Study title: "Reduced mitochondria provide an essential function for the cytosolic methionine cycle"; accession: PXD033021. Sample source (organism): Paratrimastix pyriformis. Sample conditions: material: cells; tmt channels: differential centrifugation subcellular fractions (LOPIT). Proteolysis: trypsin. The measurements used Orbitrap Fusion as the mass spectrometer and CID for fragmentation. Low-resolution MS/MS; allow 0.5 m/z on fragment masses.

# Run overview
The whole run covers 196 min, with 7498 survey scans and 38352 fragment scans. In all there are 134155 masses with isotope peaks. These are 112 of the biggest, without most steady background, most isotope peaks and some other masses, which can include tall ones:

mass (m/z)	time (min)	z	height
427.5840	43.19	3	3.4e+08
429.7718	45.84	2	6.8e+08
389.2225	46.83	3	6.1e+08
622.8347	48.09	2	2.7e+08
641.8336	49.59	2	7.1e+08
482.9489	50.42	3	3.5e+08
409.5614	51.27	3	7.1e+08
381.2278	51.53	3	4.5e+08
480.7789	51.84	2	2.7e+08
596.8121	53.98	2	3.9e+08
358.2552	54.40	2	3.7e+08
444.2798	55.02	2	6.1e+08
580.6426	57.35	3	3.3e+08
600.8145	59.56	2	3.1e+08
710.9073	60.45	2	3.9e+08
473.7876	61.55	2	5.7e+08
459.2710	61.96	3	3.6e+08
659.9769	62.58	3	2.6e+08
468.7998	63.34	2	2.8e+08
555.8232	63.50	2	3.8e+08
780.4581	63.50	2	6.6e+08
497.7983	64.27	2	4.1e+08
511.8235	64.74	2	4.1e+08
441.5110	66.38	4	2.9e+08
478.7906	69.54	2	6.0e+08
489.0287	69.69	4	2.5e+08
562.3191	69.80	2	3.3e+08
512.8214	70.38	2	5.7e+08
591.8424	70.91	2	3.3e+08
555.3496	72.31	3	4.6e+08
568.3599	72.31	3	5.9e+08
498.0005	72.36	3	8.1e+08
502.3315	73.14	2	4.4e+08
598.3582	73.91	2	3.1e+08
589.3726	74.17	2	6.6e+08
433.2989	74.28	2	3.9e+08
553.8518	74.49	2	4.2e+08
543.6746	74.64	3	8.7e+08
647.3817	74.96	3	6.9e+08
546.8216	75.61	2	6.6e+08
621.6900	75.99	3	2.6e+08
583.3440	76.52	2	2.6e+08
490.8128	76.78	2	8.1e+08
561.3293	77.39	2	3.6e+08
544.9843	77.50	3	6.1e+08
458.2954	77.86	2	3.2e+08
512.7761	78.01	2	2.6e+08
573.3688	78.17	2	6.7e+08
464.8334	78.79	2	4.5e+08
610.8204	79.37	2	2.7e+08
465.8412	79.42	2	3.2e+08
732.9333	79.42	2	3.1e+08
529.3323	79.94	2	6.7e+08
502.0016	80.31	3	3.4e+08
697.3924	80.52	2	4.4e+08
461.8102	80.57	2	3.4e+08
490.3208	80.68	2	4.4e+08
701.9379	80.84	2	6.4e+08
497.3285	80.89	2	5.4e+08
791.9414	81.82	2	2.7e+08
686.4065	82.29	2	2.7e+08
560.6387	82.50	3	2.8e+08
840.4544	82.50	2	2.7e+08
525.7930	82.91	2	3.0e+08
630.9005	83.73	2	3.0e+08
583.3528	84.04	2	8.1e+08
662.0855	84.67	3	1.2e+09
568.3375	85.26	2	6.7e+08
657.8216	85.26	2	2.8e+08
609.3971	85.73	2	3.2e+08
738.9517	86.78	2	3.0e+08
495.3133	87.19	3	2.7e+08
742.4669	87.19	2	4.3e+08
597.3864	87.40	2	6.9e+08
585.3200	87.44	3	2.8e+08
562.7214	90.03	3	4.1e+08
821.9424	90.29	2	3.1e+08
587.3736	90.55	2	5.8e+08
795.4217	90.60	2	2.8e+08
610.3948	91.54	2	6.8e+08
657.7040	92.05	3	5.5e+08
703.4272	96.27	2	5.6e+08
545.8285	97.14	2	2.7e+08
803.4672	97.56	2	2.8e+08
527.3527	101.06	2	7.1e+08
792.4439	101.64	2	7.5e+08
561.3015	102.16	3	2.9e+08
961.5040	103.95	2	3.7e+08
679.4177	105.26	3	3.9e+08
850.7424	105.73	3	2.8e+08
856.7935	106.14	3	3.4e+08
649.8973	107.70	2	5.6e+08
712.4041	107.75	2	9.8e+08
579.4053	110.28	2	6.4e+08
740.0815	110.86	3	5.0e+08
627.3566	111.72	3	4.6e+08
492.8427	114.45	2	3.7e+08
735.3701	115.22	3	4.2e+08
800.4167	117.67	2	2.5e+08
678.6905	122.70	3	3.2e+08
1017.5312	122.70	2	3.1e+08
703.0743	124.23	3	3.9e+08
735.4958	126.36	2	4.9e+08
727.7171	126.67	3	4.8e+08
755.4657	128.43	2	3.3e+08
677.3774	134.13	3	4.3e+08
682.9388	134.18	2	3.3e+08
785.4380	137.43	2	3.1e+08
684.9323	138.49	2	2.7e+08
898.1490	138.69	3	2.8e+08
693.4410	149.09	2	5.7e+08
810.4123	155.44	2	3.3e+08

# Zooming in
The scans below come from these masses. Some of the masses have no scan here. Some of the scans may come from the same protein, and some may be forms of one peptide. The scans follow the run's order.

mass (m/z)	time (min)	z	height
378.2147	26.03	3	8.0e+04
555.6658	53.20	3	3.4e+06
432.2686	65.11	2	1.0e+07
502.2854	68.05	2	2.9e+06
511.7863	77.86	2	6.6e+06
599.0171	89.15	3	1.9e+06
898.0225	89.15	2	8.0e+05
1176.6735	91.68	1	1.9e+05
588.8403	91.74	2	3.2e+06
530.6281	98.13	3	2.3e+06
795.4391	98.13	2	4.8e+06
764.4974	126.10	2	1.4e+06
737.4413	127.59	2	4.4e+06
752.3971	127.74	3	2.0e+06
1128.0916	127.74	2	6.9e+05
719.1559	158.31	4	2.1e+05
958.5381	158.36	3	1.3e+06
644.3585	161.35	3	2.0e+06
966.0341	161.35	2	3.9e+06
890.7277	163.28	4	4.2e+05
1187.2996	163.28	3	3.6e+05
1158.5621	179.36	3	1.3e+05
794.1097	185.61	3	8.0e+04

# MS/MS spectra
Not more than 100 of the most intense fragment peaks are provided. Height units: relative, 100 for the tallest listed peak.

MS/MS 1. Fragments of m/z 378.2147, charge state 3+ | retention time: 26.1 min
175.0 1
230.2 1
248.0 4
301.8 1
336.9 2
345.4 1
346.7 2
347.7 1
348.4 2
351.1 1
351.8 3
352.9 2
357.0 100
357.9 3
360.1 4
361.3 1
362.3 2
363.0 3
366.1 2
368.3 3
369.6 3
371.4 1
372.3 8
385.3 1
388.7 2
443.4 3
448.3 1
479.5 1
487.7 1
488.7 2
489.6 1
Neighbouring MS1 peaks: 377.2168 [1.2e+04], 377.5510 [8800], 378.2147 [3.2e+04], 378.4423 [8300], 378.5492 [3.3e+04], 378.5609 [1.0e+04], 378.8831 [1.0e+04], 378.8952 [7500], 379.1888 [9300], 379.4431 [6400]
Putative peptide: none found

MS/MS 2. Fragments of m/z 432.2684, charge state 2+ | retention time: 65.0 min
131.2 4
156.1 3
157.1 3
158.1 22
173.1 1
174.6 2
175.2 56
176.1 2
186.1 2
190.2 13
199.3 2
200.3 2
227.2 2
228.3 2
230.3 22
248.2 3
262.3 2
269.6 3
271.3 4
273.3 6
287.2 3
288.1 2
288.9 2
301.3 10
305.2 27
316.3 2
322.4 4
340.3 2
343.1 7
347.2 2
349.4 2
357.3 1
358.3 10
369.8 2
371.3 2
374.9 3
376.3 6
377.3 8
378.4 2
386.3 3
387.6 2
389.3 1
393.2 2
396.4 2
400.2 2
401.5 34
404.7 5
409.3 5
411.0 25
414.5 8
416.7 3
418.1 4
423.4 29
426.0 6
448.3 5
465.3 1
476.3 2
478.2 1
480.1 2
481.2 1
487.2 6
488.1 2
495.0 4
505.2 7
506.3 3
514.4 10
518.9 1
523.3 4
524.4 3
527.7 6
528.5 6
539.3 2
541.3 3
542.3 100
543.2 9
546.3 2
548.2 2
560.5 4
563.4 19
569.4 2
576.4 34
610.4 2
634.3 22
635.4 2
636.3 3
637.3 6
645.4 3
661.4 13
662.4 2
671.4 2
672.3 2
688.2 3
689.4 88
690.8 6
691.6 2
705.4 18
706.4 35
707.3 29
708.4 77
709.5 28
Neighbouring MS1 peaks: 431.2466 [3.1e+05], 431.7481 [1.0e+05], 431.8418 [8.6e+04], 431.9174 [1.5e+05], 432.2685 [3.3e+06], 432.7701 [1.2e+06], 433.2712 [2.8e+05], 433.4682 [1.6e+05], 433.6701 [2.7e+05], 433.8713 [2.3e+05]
Putative peptide: unassigned

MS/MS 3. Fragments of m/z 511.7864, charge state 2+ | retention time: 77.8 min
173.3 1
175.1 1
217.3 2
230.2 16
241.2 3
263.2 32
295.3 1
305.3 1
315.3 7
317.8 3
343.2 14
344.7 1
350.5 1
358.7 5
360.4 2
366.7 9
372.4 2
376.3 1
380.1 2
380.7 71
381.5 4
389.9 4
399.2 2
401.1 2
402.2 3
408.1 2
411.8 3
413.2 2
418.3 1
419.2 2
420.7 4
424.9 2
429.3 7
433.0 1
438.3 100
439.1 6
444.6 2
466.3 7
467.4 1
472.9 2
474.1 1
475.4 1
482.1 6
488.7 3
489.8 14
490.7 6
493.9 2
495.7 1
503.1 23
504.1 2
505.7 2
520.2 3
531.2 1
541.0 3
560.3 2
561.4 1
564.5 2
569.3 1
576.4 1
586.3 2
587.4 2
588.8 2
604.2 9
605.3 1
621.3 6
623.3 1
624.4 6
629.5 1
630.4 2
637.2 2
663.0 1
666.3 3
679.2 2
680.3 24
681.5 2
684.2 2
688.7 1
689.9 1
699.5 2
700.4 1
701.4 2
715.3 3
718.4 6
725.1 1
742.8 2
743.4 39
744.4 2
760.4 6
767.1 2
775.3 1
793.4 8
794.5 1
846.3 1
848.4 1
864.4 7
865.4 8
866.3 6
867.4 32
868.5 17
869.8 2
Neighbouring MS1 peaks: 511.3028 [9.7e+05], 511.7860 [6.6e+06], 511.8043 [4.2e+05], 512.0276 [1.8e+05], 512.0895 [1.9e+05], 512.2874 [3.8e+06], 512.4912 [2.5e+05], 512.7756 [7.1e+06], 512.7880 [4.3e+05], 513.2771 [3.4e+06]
Putative peptide: unknown

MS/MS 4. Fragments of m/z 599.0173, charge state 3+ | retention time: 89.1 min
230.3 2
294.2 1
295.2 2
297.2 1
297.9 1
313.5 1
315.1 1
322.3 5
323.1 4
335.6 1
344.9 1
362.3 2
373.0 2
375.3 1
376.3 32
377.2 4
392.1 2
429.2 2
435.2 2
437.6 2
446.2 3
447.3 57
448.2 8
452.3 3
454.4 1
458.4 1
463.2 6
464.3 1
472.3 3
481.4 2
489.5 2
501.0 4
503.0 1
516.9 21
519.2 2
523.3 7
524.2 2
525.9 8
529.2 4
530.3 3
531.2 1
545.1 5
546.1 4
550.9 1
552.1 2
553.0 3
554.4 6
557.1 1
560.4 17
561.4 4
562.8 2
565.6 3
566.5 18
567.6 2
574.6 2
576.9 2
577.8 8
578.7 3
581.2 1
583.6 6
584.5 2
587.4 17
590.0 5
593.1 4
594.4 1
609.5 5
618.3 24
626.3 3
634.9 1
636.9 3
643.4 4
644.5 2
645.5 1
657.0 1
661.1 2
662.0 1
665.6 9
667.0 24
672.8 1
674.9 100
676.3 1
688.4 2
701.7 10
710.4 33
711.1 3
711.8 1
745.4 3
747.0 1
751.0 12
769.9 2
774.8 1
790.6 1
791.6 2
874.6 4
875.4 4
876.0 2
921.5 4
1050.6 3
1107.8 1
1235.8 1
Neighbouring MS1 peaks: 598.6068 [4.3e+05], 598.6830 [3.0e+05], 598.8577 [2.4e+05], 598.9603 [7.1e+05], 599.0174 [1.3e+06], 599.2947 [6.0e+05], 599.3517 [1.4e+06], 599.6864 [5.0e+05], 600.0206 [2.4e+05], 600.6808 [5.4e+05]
Putative peptide: [TMT6plex]-LEGPPPTEGQLAK[TMT6plex]
Confidence in the match: secure, 99%
Lower-ranked matches: none found
Annotation: 376.3 [y1] | 377.2 [y1 13C] | 447.3 [y2] | 448.2 [y2 13C] | 472.3 [b2] | 516.9 [b8-H2O(2+)] | 525.9 [b8(2+)] | 529.2 [b3] | 554.4 [b9(2+)] | 560.4 [y3] | 561.4 [y3 13C] | 618.3 [b10(2+)] | 626.3 [b4] | 674.9 [b11(2+)] | 710.4 [b12(2+)] | 745.4 [y5] | 874.6 [y6] | 921.5 [b7] | 1050.6 [b8]

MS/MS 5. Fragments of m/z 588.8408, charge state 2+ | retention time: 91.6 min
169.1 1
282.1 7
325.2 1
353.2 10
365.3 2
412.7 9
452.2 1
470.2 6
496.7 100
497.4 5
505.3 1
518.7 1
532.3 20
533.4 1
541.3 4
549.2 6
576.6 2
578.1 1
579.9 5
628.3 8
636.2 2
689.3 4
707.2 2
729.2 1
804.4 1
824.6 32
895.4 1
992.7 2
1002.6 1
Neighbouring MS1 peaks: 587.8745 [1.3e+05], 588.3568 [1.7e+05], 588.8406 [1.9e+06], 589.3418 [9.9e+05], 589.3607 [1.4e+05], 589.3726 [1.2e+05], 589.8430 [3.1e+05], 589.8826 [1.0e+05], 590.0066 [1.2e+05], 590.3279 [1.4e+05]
Putative peptide: [Acetyl]-AAPAPVSAPVVR
Confidence in the match: secure, 99%
Lower-ranked matches: none found
Annotation: 282.1 [b3] | 353.2 [b4] | 412.7 [y8(2+)] | 470.2 [y4] | 496.7 [y10(2+)] | 532.3 [y11(2+)] | 541.3 [y5] | 549.2 [b6] | 579.9 [precursor-H2O(2+)] | 628.3 [y6] | 689.3 [b8-H2O] | 824.6 [y8]

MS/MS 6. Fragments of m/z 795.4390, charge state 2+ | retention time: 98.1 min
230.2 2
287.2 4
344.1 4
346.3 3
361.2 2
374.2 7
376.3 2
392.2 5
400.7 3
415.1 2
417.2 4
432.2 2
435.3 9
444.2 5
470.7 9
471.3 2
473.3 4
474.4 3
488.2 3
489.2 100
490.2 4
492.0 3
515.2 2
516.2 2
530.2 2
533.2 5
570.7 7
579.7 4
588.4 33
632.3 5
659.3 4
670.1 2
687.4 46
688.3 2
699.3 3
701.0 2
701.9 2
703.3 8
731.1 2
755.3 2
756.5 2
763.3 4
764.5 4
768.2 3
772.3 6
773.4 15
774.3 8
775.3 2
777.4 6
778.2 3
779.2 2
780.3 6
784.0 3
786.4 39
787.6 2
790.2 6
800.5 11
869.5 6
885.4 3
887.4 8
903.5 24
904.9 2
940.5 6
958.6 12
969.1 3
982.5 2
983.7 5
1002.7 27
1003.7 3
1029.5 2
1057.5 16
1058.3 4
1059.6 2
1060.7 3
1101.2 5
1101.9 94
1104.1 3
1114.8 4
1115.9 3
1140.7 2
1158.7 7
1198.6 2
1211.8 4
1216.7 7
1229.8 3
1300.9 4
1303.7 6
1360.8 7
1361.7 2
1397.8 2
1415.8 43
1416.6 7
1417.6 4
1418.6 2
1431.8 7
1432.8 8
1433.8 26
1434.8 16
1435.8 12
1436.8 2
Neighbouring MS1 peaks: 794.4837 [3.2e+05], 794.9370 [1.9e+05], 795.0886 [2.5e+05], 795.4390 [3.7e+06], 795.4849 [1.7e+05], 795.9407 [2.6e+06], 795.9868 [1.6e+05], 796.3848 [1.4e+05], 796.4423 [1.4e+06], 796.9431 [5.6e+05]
Putative peptide: [TMT6plex]-GSDVVISAVTAADR
Confidence in the match: secure, 99%
Lower-ranked matches: none found
Annotation: 287.2 [b1] | 344.1 [y3-NH3] | 346.3 [a2] | 361.2 [y3] | 374.2 [b2] | 432.2 [y4] | 471.3 [b3-H2O] | 489.2 [b3] | 490.2 [b3 13C] | 533.2 [y5] | 588.4 [b4] | 632.3 [y6] | 687.4 [b5] | 688.3 [b5 13C] | 703.3 [y7] | 773.4 [y8-NH3] | 774.3 [y8-NH3 13C] | 786.4 [precursor-H2O(2+)] | 800.5 [b6] | 869.5 [b7-H2O] | 885.4 [y9-H2O] | 903.5 [y9] | 940.5 [b8-H2O] | 958.6 [b8] | 1002.7 [y10] | 1003.7 [y10 13C] | 1057.5 [b9] | 1058.3 [b9 13C] | 1101.9 [y11] | 1140.7 [b10-H2O] | 1158.7 [b10] | 1198.6 [y12-H2O] | 1211.8 [b11-H2O] | 1216.7 [y12] | 1229.8 [b11] | 1300.9 [b12] | 1303.7 [y13] | 1397.8 [b13-H2O] | 1415.8 [b13] | 1416.6 [b13 13C]

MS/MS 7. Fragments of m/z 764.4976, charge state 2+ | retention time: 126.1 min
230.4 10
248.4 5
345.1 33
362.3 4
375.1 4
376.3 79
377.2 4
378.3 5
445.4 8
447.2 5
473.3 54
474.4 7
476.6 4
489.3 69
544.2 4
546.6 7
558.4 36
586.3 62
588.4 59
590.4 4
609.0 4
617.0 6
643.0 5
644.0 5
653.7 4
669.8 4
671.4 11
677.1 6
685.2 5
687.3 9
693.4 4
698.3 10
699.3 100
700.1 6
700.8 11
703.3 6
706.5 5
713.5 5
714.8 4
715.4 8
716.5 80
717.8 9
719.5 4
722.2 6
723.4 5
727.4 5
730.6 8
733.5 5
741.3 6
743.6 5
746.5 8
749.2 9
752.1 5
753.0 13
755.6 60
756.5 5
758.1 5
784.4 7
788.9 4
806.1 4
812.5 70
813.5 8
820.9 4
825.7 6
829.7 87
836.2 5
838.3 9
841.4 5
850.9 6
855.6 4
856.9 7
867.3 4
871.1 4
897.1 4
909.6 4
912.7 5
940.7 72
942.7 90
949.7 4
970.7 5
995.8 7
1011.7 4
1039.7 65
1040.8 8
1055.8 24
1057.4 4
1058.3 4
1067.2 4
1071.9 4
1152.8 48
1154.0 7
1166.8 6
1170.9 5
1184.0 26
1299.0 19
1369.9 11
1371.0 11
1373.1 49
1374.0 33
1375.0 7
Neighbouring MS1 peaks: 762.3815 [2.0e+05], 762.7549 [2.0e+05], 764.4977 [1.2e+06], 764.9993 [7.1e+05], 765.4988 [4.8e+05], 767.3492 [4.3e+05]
Putative peptide: [TMT6plex]-DQILLQVIK[TMT6plex]
Confidence in the match: secure, 99%
Lower-ranked matches: none found
Annotation: 345.1 [b1] | 376.3 [y1] | 377.2 [y1 13C] | 445.4 [a2] | 473.3 [b2] | 474.4 [b2 13C] | 489.3 [y2] | 558.4 [a3] | 586.3 [b3] | 588.4 [y3] | 671.4 [a4] | 699.3 [b4] | 700.1 [b4 13C] | 716.5 [y4] | 755.6 [precursor-H2O(2+)] | 812.5 [b5] | 813.5 [b5 13C] | 829.7 [y5] | 940.7 [b6] | 942.7 [y6] | 1039.7 [b7] | 1040.8 [b7 13C] | 1055.8 [y7] | 1152.8 [b8] | 1154.0 [b8 13C] | 1166.8 [y8-NH3] | 1184.0 [y8]

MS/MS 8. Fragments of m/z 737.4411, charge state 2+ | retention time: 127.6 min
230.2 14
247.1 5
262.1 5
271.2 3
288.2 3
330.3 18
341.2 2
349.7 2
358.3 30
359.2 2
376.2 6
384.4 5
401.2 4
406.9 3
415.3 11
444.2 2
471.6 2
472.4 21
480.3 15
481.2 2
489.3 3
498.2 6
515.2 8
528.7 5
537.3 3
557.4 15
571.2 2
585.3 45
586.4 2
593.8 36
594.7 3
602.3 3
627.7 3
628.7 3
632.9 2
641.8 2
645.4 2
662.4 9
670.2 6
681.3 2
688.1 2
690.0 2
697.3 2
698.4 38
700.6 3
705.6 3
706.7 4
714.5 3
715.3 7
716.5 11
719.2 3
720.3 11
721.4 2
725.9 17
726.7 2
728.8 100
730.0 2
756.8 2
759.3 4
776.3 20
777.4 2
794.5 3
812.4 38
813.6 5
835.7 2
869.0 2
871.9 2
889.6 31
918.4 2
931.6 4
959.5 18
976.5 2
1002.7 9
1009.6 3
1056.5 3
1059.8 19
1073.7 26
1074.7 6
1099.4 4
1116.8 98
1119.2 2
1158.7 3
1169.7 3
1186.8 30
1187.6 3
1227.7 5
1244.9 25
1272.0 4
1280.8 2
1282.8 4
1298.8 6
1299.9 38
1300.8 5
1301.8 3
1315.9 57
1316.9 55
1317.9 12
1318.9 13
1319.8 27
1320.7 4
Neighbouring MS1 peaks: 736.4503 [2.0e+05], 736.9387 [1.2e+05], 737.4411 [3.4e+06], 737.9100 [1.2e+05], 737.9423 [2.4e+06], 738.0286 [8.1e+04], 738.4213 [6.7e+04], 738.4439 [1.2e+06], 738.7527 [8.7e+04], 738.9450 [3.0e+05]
Putative peptide: [TMT6plex]-QGGILNFNLLR
Confidence in the match: secure, 99%
Lower-ranked matches: none found
Annotation: 271.2 [y2-NH3] | 288.2 [y2] | 330.3 [a1] | 358.3 [b1] | 359.2 [b1 13C] | 384.4 [y3-NH3] | 415.3 [b2] | 444.2 [a3] | 472.4 [b3] | 557.4 [a4] | 585.3 [b4] | 586.4 [b4 13C] | 645.4 [y5-NH3] | 662.4 [y5] | 698.4 [b5] | 728.8 [precursor-H2O(2+)] | 776.3 [y6] | 777.4 [y6 13C] | 794.5 [b6-H2O] | 812.4 [b6] | 889.6 [y7] | 959.5 [b7] | 1002.7 [y8] | 1056.5 [b8-NH3] | 1059.8 [y9] | 1073.7 [b8] | 1074.7 [b8 13C] | 1116.8 [y10] | 1169.7 [b9-NH3] | 1186.8 [b9] | 1187.6 [b9 13C] | 1282.8 [b10-NH3] | 1299.9 [b10] | 1300.8 [b10 13C]

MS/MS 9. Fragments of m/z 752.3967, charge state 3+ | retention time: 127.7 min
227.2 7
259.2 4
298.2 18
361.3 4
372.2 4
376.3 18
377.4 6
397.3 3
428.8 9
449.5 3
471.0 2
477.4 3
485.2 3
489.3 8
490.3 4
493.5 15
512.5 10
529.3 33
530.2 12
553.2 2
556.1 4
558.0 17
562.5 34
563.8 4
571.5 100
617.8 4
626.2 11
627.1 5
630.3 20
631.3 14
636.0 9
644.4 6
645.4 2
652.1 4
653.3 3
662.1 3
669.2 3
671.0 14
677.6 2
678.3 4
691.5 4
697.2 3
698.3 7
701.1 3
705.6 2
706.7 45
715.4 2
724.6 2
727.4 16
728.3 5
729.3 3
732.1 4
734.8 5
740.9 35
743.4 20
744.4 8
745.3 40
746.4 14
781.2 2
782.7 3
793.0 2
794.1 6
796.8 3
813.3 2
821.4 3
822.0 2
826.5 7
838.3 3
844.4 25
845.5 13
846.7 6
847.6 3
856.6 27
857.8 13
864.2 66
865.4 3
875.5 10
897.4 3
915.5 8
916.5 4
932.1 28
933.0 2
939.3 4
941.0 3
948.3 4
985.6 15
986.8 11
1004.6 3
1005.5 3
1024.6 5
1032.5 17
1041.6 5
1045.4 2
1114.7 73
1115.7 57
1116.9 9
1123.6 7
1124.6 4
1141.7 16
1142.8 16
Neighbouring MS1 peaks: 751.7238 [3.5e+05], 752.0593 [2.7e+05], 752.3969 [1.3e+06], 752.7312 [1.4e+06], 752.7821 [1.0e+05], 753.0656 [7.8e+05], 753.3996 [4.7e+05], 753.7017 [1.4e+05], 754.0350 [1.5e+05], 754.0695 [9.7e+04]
Putative peptide: [TMT6plex]-WVEVIEEPEAVDTPASVR
Confidence in the match: secure, 99%
Lower-ranked matches: none found
Annotation: 361.3 [y3] | 428.8 [b5(2+)] | 493.5 [b6(2+)] | 529.3 [y5] | 530.2 [y5 13C] | 558.0 [b7(2+)] | 562.5 [y11-H2O(2+)] | 571.5 [y11(2+)] | 630.3 [y6] | 636.0 [y12(2+)] | 644.4 [b3] | 645.4 [b3 13C] | 671.0 [b9(2+)] | 706.7 [b10(2+)] | 727.4 [y7-H2O] | 728.3 [y7-H2O 13C] | 743.4 [b4] | 744.4 [b4 13C] | 745.3 [y7] | 746.4 [y7 13C] | 826.5 [y8-H2O] | 844.4 [y8] | 845.5 [y8 13C] | 856.6 [b5] | 857.8 [b5 13C] | 864.2 [b13(2+)] | 915.5 [y9] | 916.5 [y9 13C] | 985.6 [b6] | 1114.7 [b7] | 1115.7 [b7 13C] | 1141.7 [y11]

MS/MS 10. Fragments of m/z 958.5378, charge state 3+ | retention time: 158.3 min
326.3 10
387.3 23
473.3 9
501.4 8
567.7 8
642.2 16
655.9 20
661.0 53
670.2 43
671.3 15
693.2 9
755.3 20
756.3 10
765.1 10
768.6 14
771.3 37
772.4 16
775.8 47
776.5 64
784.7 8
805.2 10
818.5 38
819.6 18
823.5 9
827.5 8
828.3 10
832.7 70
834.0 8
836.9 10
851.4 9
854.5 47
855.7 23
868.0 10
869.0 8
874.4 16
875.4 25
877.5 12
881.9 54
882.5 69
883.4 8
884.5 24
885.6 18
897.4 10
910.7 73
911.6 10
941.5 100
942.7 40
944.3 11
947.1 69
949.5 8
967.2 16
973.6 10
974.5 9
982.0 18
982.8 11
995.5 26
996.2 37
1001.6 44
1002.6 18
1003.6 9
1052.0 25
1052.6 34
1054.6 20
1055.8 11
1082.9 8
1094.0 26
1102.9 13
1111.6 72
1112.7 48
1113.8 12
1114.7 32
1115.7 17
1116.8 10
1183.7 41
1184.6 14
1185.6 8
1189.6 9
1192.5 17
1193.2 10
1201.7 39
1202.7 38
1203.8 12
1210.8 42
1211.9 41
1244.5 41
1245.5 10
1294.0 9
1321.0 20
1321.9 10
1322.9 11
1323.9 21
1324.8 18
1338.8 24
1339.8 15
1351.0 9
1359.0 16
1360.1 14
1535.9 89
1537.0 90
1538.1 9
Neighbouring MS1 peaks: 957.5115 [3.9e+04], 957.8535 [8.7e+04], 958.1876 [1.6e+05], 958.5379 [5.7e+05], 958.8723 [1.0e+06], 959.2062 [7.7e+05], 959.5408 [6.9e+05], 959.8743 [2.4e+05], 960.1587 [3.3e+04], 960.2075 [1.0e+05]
Putative peptide: [TMT6plex]-GPEELVFLSHPDIVGLGITPADVIR
Confidence in the match: secure, 99%
Lower-ranked matches: none found
Annotation: 387.3 [y3] | 670.2 [y6 or b10(2+)] | 768.6 [y15(2+)] | 771.3 [y7] | 772.4 [y7 13C] | 775.8 [b12(2+)] | 823.5 [b13-H2O(2+)] | 832.7 [b13(2+)] | 854.5 [b6] | 855.7 [b6 13C] | 881.9 [b14(2+)] | 884.5 [y8] | 885.6 [y8 13C] | 910.7 [b15(2+)] | 941.5 [y9] | 967.2 [b16(2+)] | 973.6 [a7] | 995.5 [b17(2+)] | 1001.6 [b7] | 1002.6 [b7 13C] | 1054.6 [y10] | 1055.8 [y10 13C] | 1102.9 [b19(2+)] | 1111.6 [y11] | 1112.7 [y11 13C] | 1114.7 [b8] | 1115.7 [b8 13C] | 1183.7 [b9-H2O] | 1184.6 [b9-H2O 13C] | 1201.7 [b9] | 1210.8 [y12] | 1244.5 [b22(2+)] | 1294.0 [b23(2+) or y24(2+)] | 1323.9 [y13] | 1324.8 [y13 13C] | 1338.8 [b10] | 1339.8 [b10 13C] | 1535.9 [y15] | 1537.0 [y15 13C]

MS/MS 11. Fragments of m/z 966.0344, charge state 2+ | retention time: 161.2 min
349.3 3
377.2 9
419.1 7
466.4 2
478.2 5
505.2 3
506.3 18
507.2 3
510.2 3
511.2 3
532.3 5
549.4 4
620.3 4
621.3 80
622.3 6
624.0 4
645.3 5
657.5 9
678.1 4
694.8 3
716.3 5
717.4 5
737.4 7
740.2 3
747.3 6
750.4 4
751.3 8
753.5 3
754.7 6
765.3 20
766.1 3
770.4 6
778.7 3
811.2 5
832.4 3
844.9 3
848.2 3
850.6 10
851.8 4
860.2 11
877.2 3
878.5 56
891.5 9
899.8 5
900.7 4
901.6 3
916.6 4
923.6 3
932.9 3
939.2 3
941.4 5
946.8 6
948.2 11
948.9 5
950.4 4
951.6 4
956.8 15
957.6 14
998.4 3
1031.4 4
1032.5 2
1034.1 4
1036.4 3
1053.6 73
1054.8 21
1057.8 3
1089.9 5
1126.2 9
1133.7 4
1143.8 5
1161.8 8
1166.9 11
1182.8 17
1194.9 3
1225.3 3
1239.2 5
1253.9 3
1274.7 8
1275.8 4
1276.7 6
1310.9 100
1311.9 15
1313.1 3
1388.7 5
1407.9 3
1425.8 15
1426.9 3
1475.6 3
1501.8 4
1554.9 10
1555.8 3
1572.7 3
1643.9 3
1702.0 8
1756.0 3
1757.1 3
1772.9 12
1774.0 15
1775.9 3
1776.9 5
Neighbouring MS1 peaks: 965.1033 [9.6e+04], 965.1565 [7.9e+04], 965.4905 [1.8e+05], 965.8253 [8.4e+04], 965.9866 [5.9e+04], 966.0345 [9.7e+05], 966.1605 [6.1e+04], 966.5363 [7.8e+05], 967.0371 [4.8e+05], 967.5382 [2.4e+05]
Putative peptide: [TMT6plex]-FEDGSLPWLNIAALR
Confidence in the match: secure, 99%
Lower-ranked matches: none found
Annotation: 349.3 [a1] | 377.2 [b1] | 478.2 [a2] | 506.3 [b2] | 507.2 [b2 13C] | 621.3 [b3] | 622.3 [b3 13C] | 657.5 [y6] | 737.4 [a5] | 747.3 [b5-H2O] | 753.5 [y7-NH3] | 765.3 [b5] | 766.1 [b5 13C] | 770.4 [y7] | 850.6 [a6] | 860.2 [b6-H2O] | 878.5 [b6] | 1053.6 [y9] | 1054.8 [y9 13C] | 1161.8 [b8] | 1166.9 [y10] | 1253.9 [y11] | 1274.7 [b9] | 1275.8 [b9 13C] | 1310.9 [y12] | 1311.9 [y12 13C] | 1388.7 [b10] | 1407.9 [y13-H2O] | 1425.8 [y13] | 1426.9 [y13 13C] | 1501.8 [b11] | 1554.9 [y14] | 1572.7 [b12] | 1643.9 [b13]

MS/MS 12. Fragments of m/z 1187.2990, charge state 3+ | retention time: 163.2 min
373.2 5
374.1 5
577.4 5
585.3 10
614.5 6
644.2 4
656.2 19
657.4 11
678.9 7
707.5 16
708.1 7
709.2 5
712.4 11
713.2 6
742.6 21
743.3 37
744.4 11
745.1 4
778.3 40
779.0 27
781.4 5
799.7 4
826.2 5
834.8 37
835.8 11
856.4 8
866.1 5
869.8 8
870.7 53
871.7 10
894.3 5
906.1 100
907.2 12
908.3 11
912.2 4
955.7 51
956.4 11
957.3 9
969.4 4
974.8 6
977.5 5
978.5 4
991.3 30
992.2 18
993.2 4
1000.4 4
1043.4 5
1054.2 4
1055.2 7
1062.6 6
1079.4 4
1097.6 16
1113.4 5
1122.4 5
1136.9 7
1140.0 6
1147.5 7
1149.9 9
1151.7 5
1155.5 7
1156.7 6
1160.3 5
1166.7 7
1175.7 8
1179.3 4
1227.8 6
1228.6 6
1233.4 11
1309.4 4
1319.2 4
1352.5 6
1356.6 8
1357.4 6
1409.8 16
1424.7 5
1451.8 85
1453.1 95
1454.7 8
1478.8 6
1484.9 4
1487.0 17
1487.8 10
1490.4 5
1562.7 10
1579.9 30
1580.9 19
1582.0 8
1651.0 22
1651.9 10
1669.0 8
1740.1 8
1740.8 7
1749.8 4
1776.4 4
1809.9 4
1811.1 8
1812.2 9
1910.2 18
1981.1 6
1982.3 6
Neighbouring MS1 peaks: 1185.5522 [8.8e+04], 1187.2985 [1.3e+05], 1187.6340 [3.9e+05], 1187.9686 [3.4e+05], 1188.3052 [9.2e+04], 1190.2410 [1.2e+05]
Putative peptide: [TMT6plex]-QQLLSLDEAEGAALAAVAQPQEGALLSAPDPTR
Confidence in the match: secure, 99%
Lower-ranked matches: none found
Annotation: 373.2 [y3] | 585.3 [y5] | 656.2 [y6] | 707.5 [b11(2+)] | 712.4 [b4] | 743.3 [y7] | 744.4 [y7 13C] | 778.3 [b13(2+)] | 799.7 [b5] | 826.2 [y16(2+)] | 856.4 [y8] | 870.7 [b15(2+)] | 906.1 [b16(2+)] | 955.7 [b17(2+)] | 991.3 [b18(2+)] | 1055.2 [b19(2+)] | 1097.6 [y11] | 1227.8 [b9] | 1356.6 [b10] | 1357.4 [b10 13C] | 1424.7 [y29(2+)] | 1451.8 [y14] | 1453.1 [b27(2+)] | 1484.9 [b12] | 1562.7 [y15-NH3] | 1579.9 [y15] | 1580.9 [y15 13C] | 1651.0 [y16 or b14-H2O] | 1669.0 [b14] | 1740.1 [b15] | 1749.8 [y17] | 1811.1 [b16] | 1812.2 [b16 13C] | 1910.2 [b17] | 1981.1 [b18] | 1982.3 [b18 13C]

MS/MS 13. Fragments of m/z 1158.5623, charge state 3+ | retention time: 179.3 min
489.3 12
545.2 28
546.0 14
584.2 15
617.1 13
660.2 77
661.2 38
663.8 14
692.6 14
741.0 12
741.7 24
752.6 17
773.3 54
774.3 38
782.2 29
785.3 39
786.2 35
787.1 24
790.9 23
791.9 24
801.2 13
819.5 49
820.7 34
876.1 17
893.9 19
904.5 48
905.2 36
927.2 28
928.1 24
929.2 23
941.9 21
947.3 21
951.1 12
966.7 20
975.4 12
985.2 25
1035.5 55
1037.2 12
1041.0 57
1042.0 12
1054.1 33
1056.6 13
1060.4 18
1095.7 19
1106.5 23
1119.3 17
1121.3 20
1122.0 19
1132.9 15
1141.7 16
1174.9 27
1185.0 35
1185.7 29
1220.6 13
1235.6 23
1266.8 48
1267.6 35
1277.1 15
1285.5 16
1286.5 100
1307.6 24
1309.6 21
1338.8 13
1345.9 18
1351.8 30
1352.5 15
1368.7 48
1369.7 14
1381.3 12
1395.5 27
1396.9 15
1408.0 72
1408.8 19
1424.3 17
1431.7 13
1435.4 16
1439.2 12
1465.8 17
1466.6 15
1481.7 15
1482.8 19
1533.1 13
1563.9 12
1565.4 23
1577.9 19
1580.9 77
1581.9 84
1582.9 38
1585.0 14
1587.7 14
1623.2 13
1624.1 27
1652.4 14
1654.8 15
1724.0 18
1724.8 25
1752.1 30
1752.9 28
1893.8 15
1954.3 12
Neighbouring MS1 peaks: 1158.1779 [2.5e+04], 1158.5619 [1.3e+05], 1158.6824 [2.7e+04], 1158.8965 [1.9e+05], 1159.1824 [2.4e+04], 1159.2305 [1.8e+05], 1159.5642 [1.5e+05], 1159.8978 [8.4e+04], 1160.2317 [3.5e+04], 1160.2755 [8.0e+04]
Putative peptide: [TMT6plex]-EEEPAPEELDLVGLTDLQC[Carbamidomethyl]AMMLDELQR
Confidence in the match: secure, 99%
Lower-ranked matches: none found
Annotation: 545.2 [y4] | 546.0 [y4 13C] | 617.1 [b3] | 660.2 [y5] | 661.2 [y5 13C] | 773.3 [y6] | 785.3 [b5] | 876.1 [b14(2+)] | 904.5 [y7] | 1035.5 [y8] | 1041.0 [b17(2+)] | 1095.7 [b18-H2O(2+)] | 1106.5 [y9] | 1185.0 [b19(2+)] | 1220.6 [b20(2+)] | 1235.6 [b9-H2O] | 1266.8 [y10] | 1267.6 [y10 13C] | 1285.5 [b21(2+)] | 1368.7 [b10] | 1369.7 [b10 13C] | 1408.0 [b23(2+)] | 1481.7 [b11] | 1580.9 [b12] | 1581.9 [b12 13C] | 1893.8 [y16]

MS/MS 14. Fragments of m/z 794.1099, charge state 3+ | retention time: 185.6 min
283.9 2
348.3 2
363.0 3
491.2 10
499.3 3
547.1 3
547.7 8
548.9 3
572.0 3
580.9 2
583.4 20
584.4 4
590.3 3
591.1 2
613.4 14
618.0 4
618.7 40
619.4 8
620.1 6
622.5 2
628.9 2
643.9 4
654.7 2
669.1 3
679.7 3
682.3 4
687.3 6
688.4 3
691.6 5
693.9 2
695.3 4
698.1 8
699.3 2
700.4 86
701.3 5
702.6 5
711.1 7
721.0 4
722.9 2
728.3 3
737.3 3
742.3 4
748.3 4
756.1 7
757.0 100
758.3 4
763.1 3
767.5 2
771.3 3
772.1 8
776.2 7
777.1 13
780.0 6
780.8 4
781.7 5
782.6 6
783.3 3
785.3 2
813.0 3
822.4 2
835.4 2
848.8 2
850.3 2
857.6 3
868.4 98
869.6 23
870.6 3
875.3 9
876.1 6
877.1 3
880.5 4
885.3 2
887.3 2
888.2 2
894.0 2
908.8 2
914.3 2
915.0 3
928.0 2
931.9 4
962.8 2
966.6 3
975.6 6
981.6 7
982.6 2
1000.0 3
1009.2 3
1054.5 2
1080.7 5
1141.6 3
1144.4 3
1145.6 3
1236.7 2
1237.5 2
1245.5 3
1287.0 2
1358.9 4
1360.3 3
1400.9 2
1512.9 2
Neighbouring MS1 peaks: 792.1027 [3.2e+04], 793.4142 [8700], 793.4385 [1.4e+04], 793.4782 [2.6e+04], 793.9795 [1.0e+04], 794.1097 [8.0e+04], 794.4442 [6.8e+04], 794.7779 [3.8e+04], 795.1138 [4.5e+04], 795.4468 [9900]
Putative peptide: [TMT6plex]-YW[Trp->Kynurenin]VLLDAAAYLPSAPLDLR
Confidence in the match: probable, 85%
Lower-ranked matches: something else, outside chance, 15%
Annotation: 491.2 [y9(2+)] | 547.7 [b7(2+)] | 583.4 [b2] | 584.4 [b2 13C] | 613.4 [y5] | 618.7 [b9(2+)] | 643.9 [y12(2+)] | 682.3 [b3] | 700.4 [b10(2+)] | 757.0 [b11(2+)] | 868.4 [y8] | 869.6 [y8 13C] | 875.3 [b14-H2O(2+)] | 981.6 [y9] | 982.6 [y9 13C] | 1236.7 [b9] | 1512.9 [b11]

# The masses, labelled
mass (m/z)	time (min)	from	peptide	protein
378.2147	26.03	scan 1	unassigned	-
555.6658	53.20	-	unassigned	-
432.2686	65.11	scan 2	unassigned	-
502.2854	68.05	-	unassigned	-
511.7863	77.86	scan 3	unassigned	-
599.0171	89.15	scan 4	[TMT6plex]-LEGPPPTEGQLAK[TMT6plex]	Uncharacterized protein (A0ABQ8US89)
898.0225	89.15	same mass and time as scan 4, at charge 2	[TMT6plex]-LEGPPPTEGQLAK[TMT6plex]	Uncharacterized protein (A0ABQ8US89)
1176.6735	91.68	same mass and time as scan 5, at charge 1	[Acetyl]-AAPAPVSAPVVR	Ornithine cyclodeaminase (A0ABQ8UAD1)
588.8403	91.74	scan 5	[Acetyl]-AAPAPVSAPVVR	Ornithine cyclodeaminase (A0ABQ8UAD1)
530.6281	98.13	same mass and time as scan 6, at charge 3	[TMT6plex]-GSDVVISAVTAADR	Ornithine cyclodeaminase (A0ABQ8UAD1)
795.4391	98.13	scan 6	[TMT6plex]-GSDVVISAVTAADR	Ornithine cyclodeaminase (A0ABQ8UAD1)
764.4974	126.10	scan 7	[TMT6plex]-DQILLQVIK[TMT6plex]	G-patch domain-containing protein (A0ABQ8UZT8)
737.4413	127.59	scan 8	[TMT6plex]-QGGILNFNLLR	Molybdenum cofactor sulfurase (A0ABQ8US68)
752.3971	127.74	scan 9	[TMT6plex]-WVEVIEEPEAVDTPASVR	Uncharacterized protein (A0ABQ8US89)
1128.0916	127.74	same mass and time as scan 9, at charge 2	[TMT6plex]-WVEVIEEPEAVDTPASVR	Uncharacterized protein (A0ABQ8US89)
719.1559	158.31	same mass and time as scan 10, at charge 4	[TMT6plex]-GPEELVFLSHPDIVGLGITPADVIR	Ornithine cyclodeaminase (A0ABQ8UAD1)
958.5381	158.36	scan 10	[TMT6plex]-GPEELVFLSHPDIVGLGITPADVIR	Ornithine cyclodeaminase (A0ABQ8UAD1)
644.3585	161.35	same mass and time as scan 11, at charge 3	[TMT6plex]-FEDGSLPWLNIAALR	Molybdenum cofactor sulfurase (A0ABQ8US68)
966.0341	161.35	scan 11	[TMT6plex]-FEDGSLPWLNIAALR	Molybdenum cofactor sulfurase (A0ABQ8US68)
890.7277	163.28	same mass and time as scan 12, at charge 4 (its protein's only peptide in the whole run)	[TMT6plex]-QQLLSLDEAEGAALAAVAQPQEGALLSAPDPTR	U-box domain-containing protein (A0ABQ8UQ88) (rests on one peptide)
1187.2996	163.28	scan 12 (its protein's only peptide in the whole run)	[TMT6plex]-QQLLSLDEAEGAALAAVAQPQEGALLSAPDPTR	U-box domain-containing protein (A0ABQ8UQ88) (rests on one peptide)
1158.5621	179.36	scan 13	[TMT6plex]-EEEPAPEELDLVGLTDLQC[Carbamidomethyl]AMMLDELQR	G-patch domain-containing protein (A0ABQ8UZT8)
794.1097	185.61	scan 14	[TMT6plex]-YW[Trp->Kynurenin]VLLDAAAYLPSAPLDLR	Molybdenum cofactor sulfurase (A0ABQ8US68)

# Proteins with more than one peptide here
- Scans 4 and 9: 2 peptides of Uncharacterized protein (PAPYR_4331, A0ABQ8US89). These scans cover residues 232-244 and 322-339 of its 405 residues.
- Scans 5, 6 and 10: 3 peptides of Ornithine cyclodeaminase (PAPYR_8564, A0ABQ8UAD1). These scans cover residues 2-38 and 202-215 of its 330 residues.
- Scans 7 and 13: 2 peptides of G-patch domain-containing protein (PAPYR_344, A0ABQ8UZT8). These scans cover residues 1018-1045 and 1108-1116 of its 1221 residues.
- Scans 8, 11 and 14: 3 peptides of Molybdenum cofactor sulfurase (PAPYR_3385, A0ABQ8US68). These scans cover residues 287-305, 369-383 and 439-449 of its 614 residues.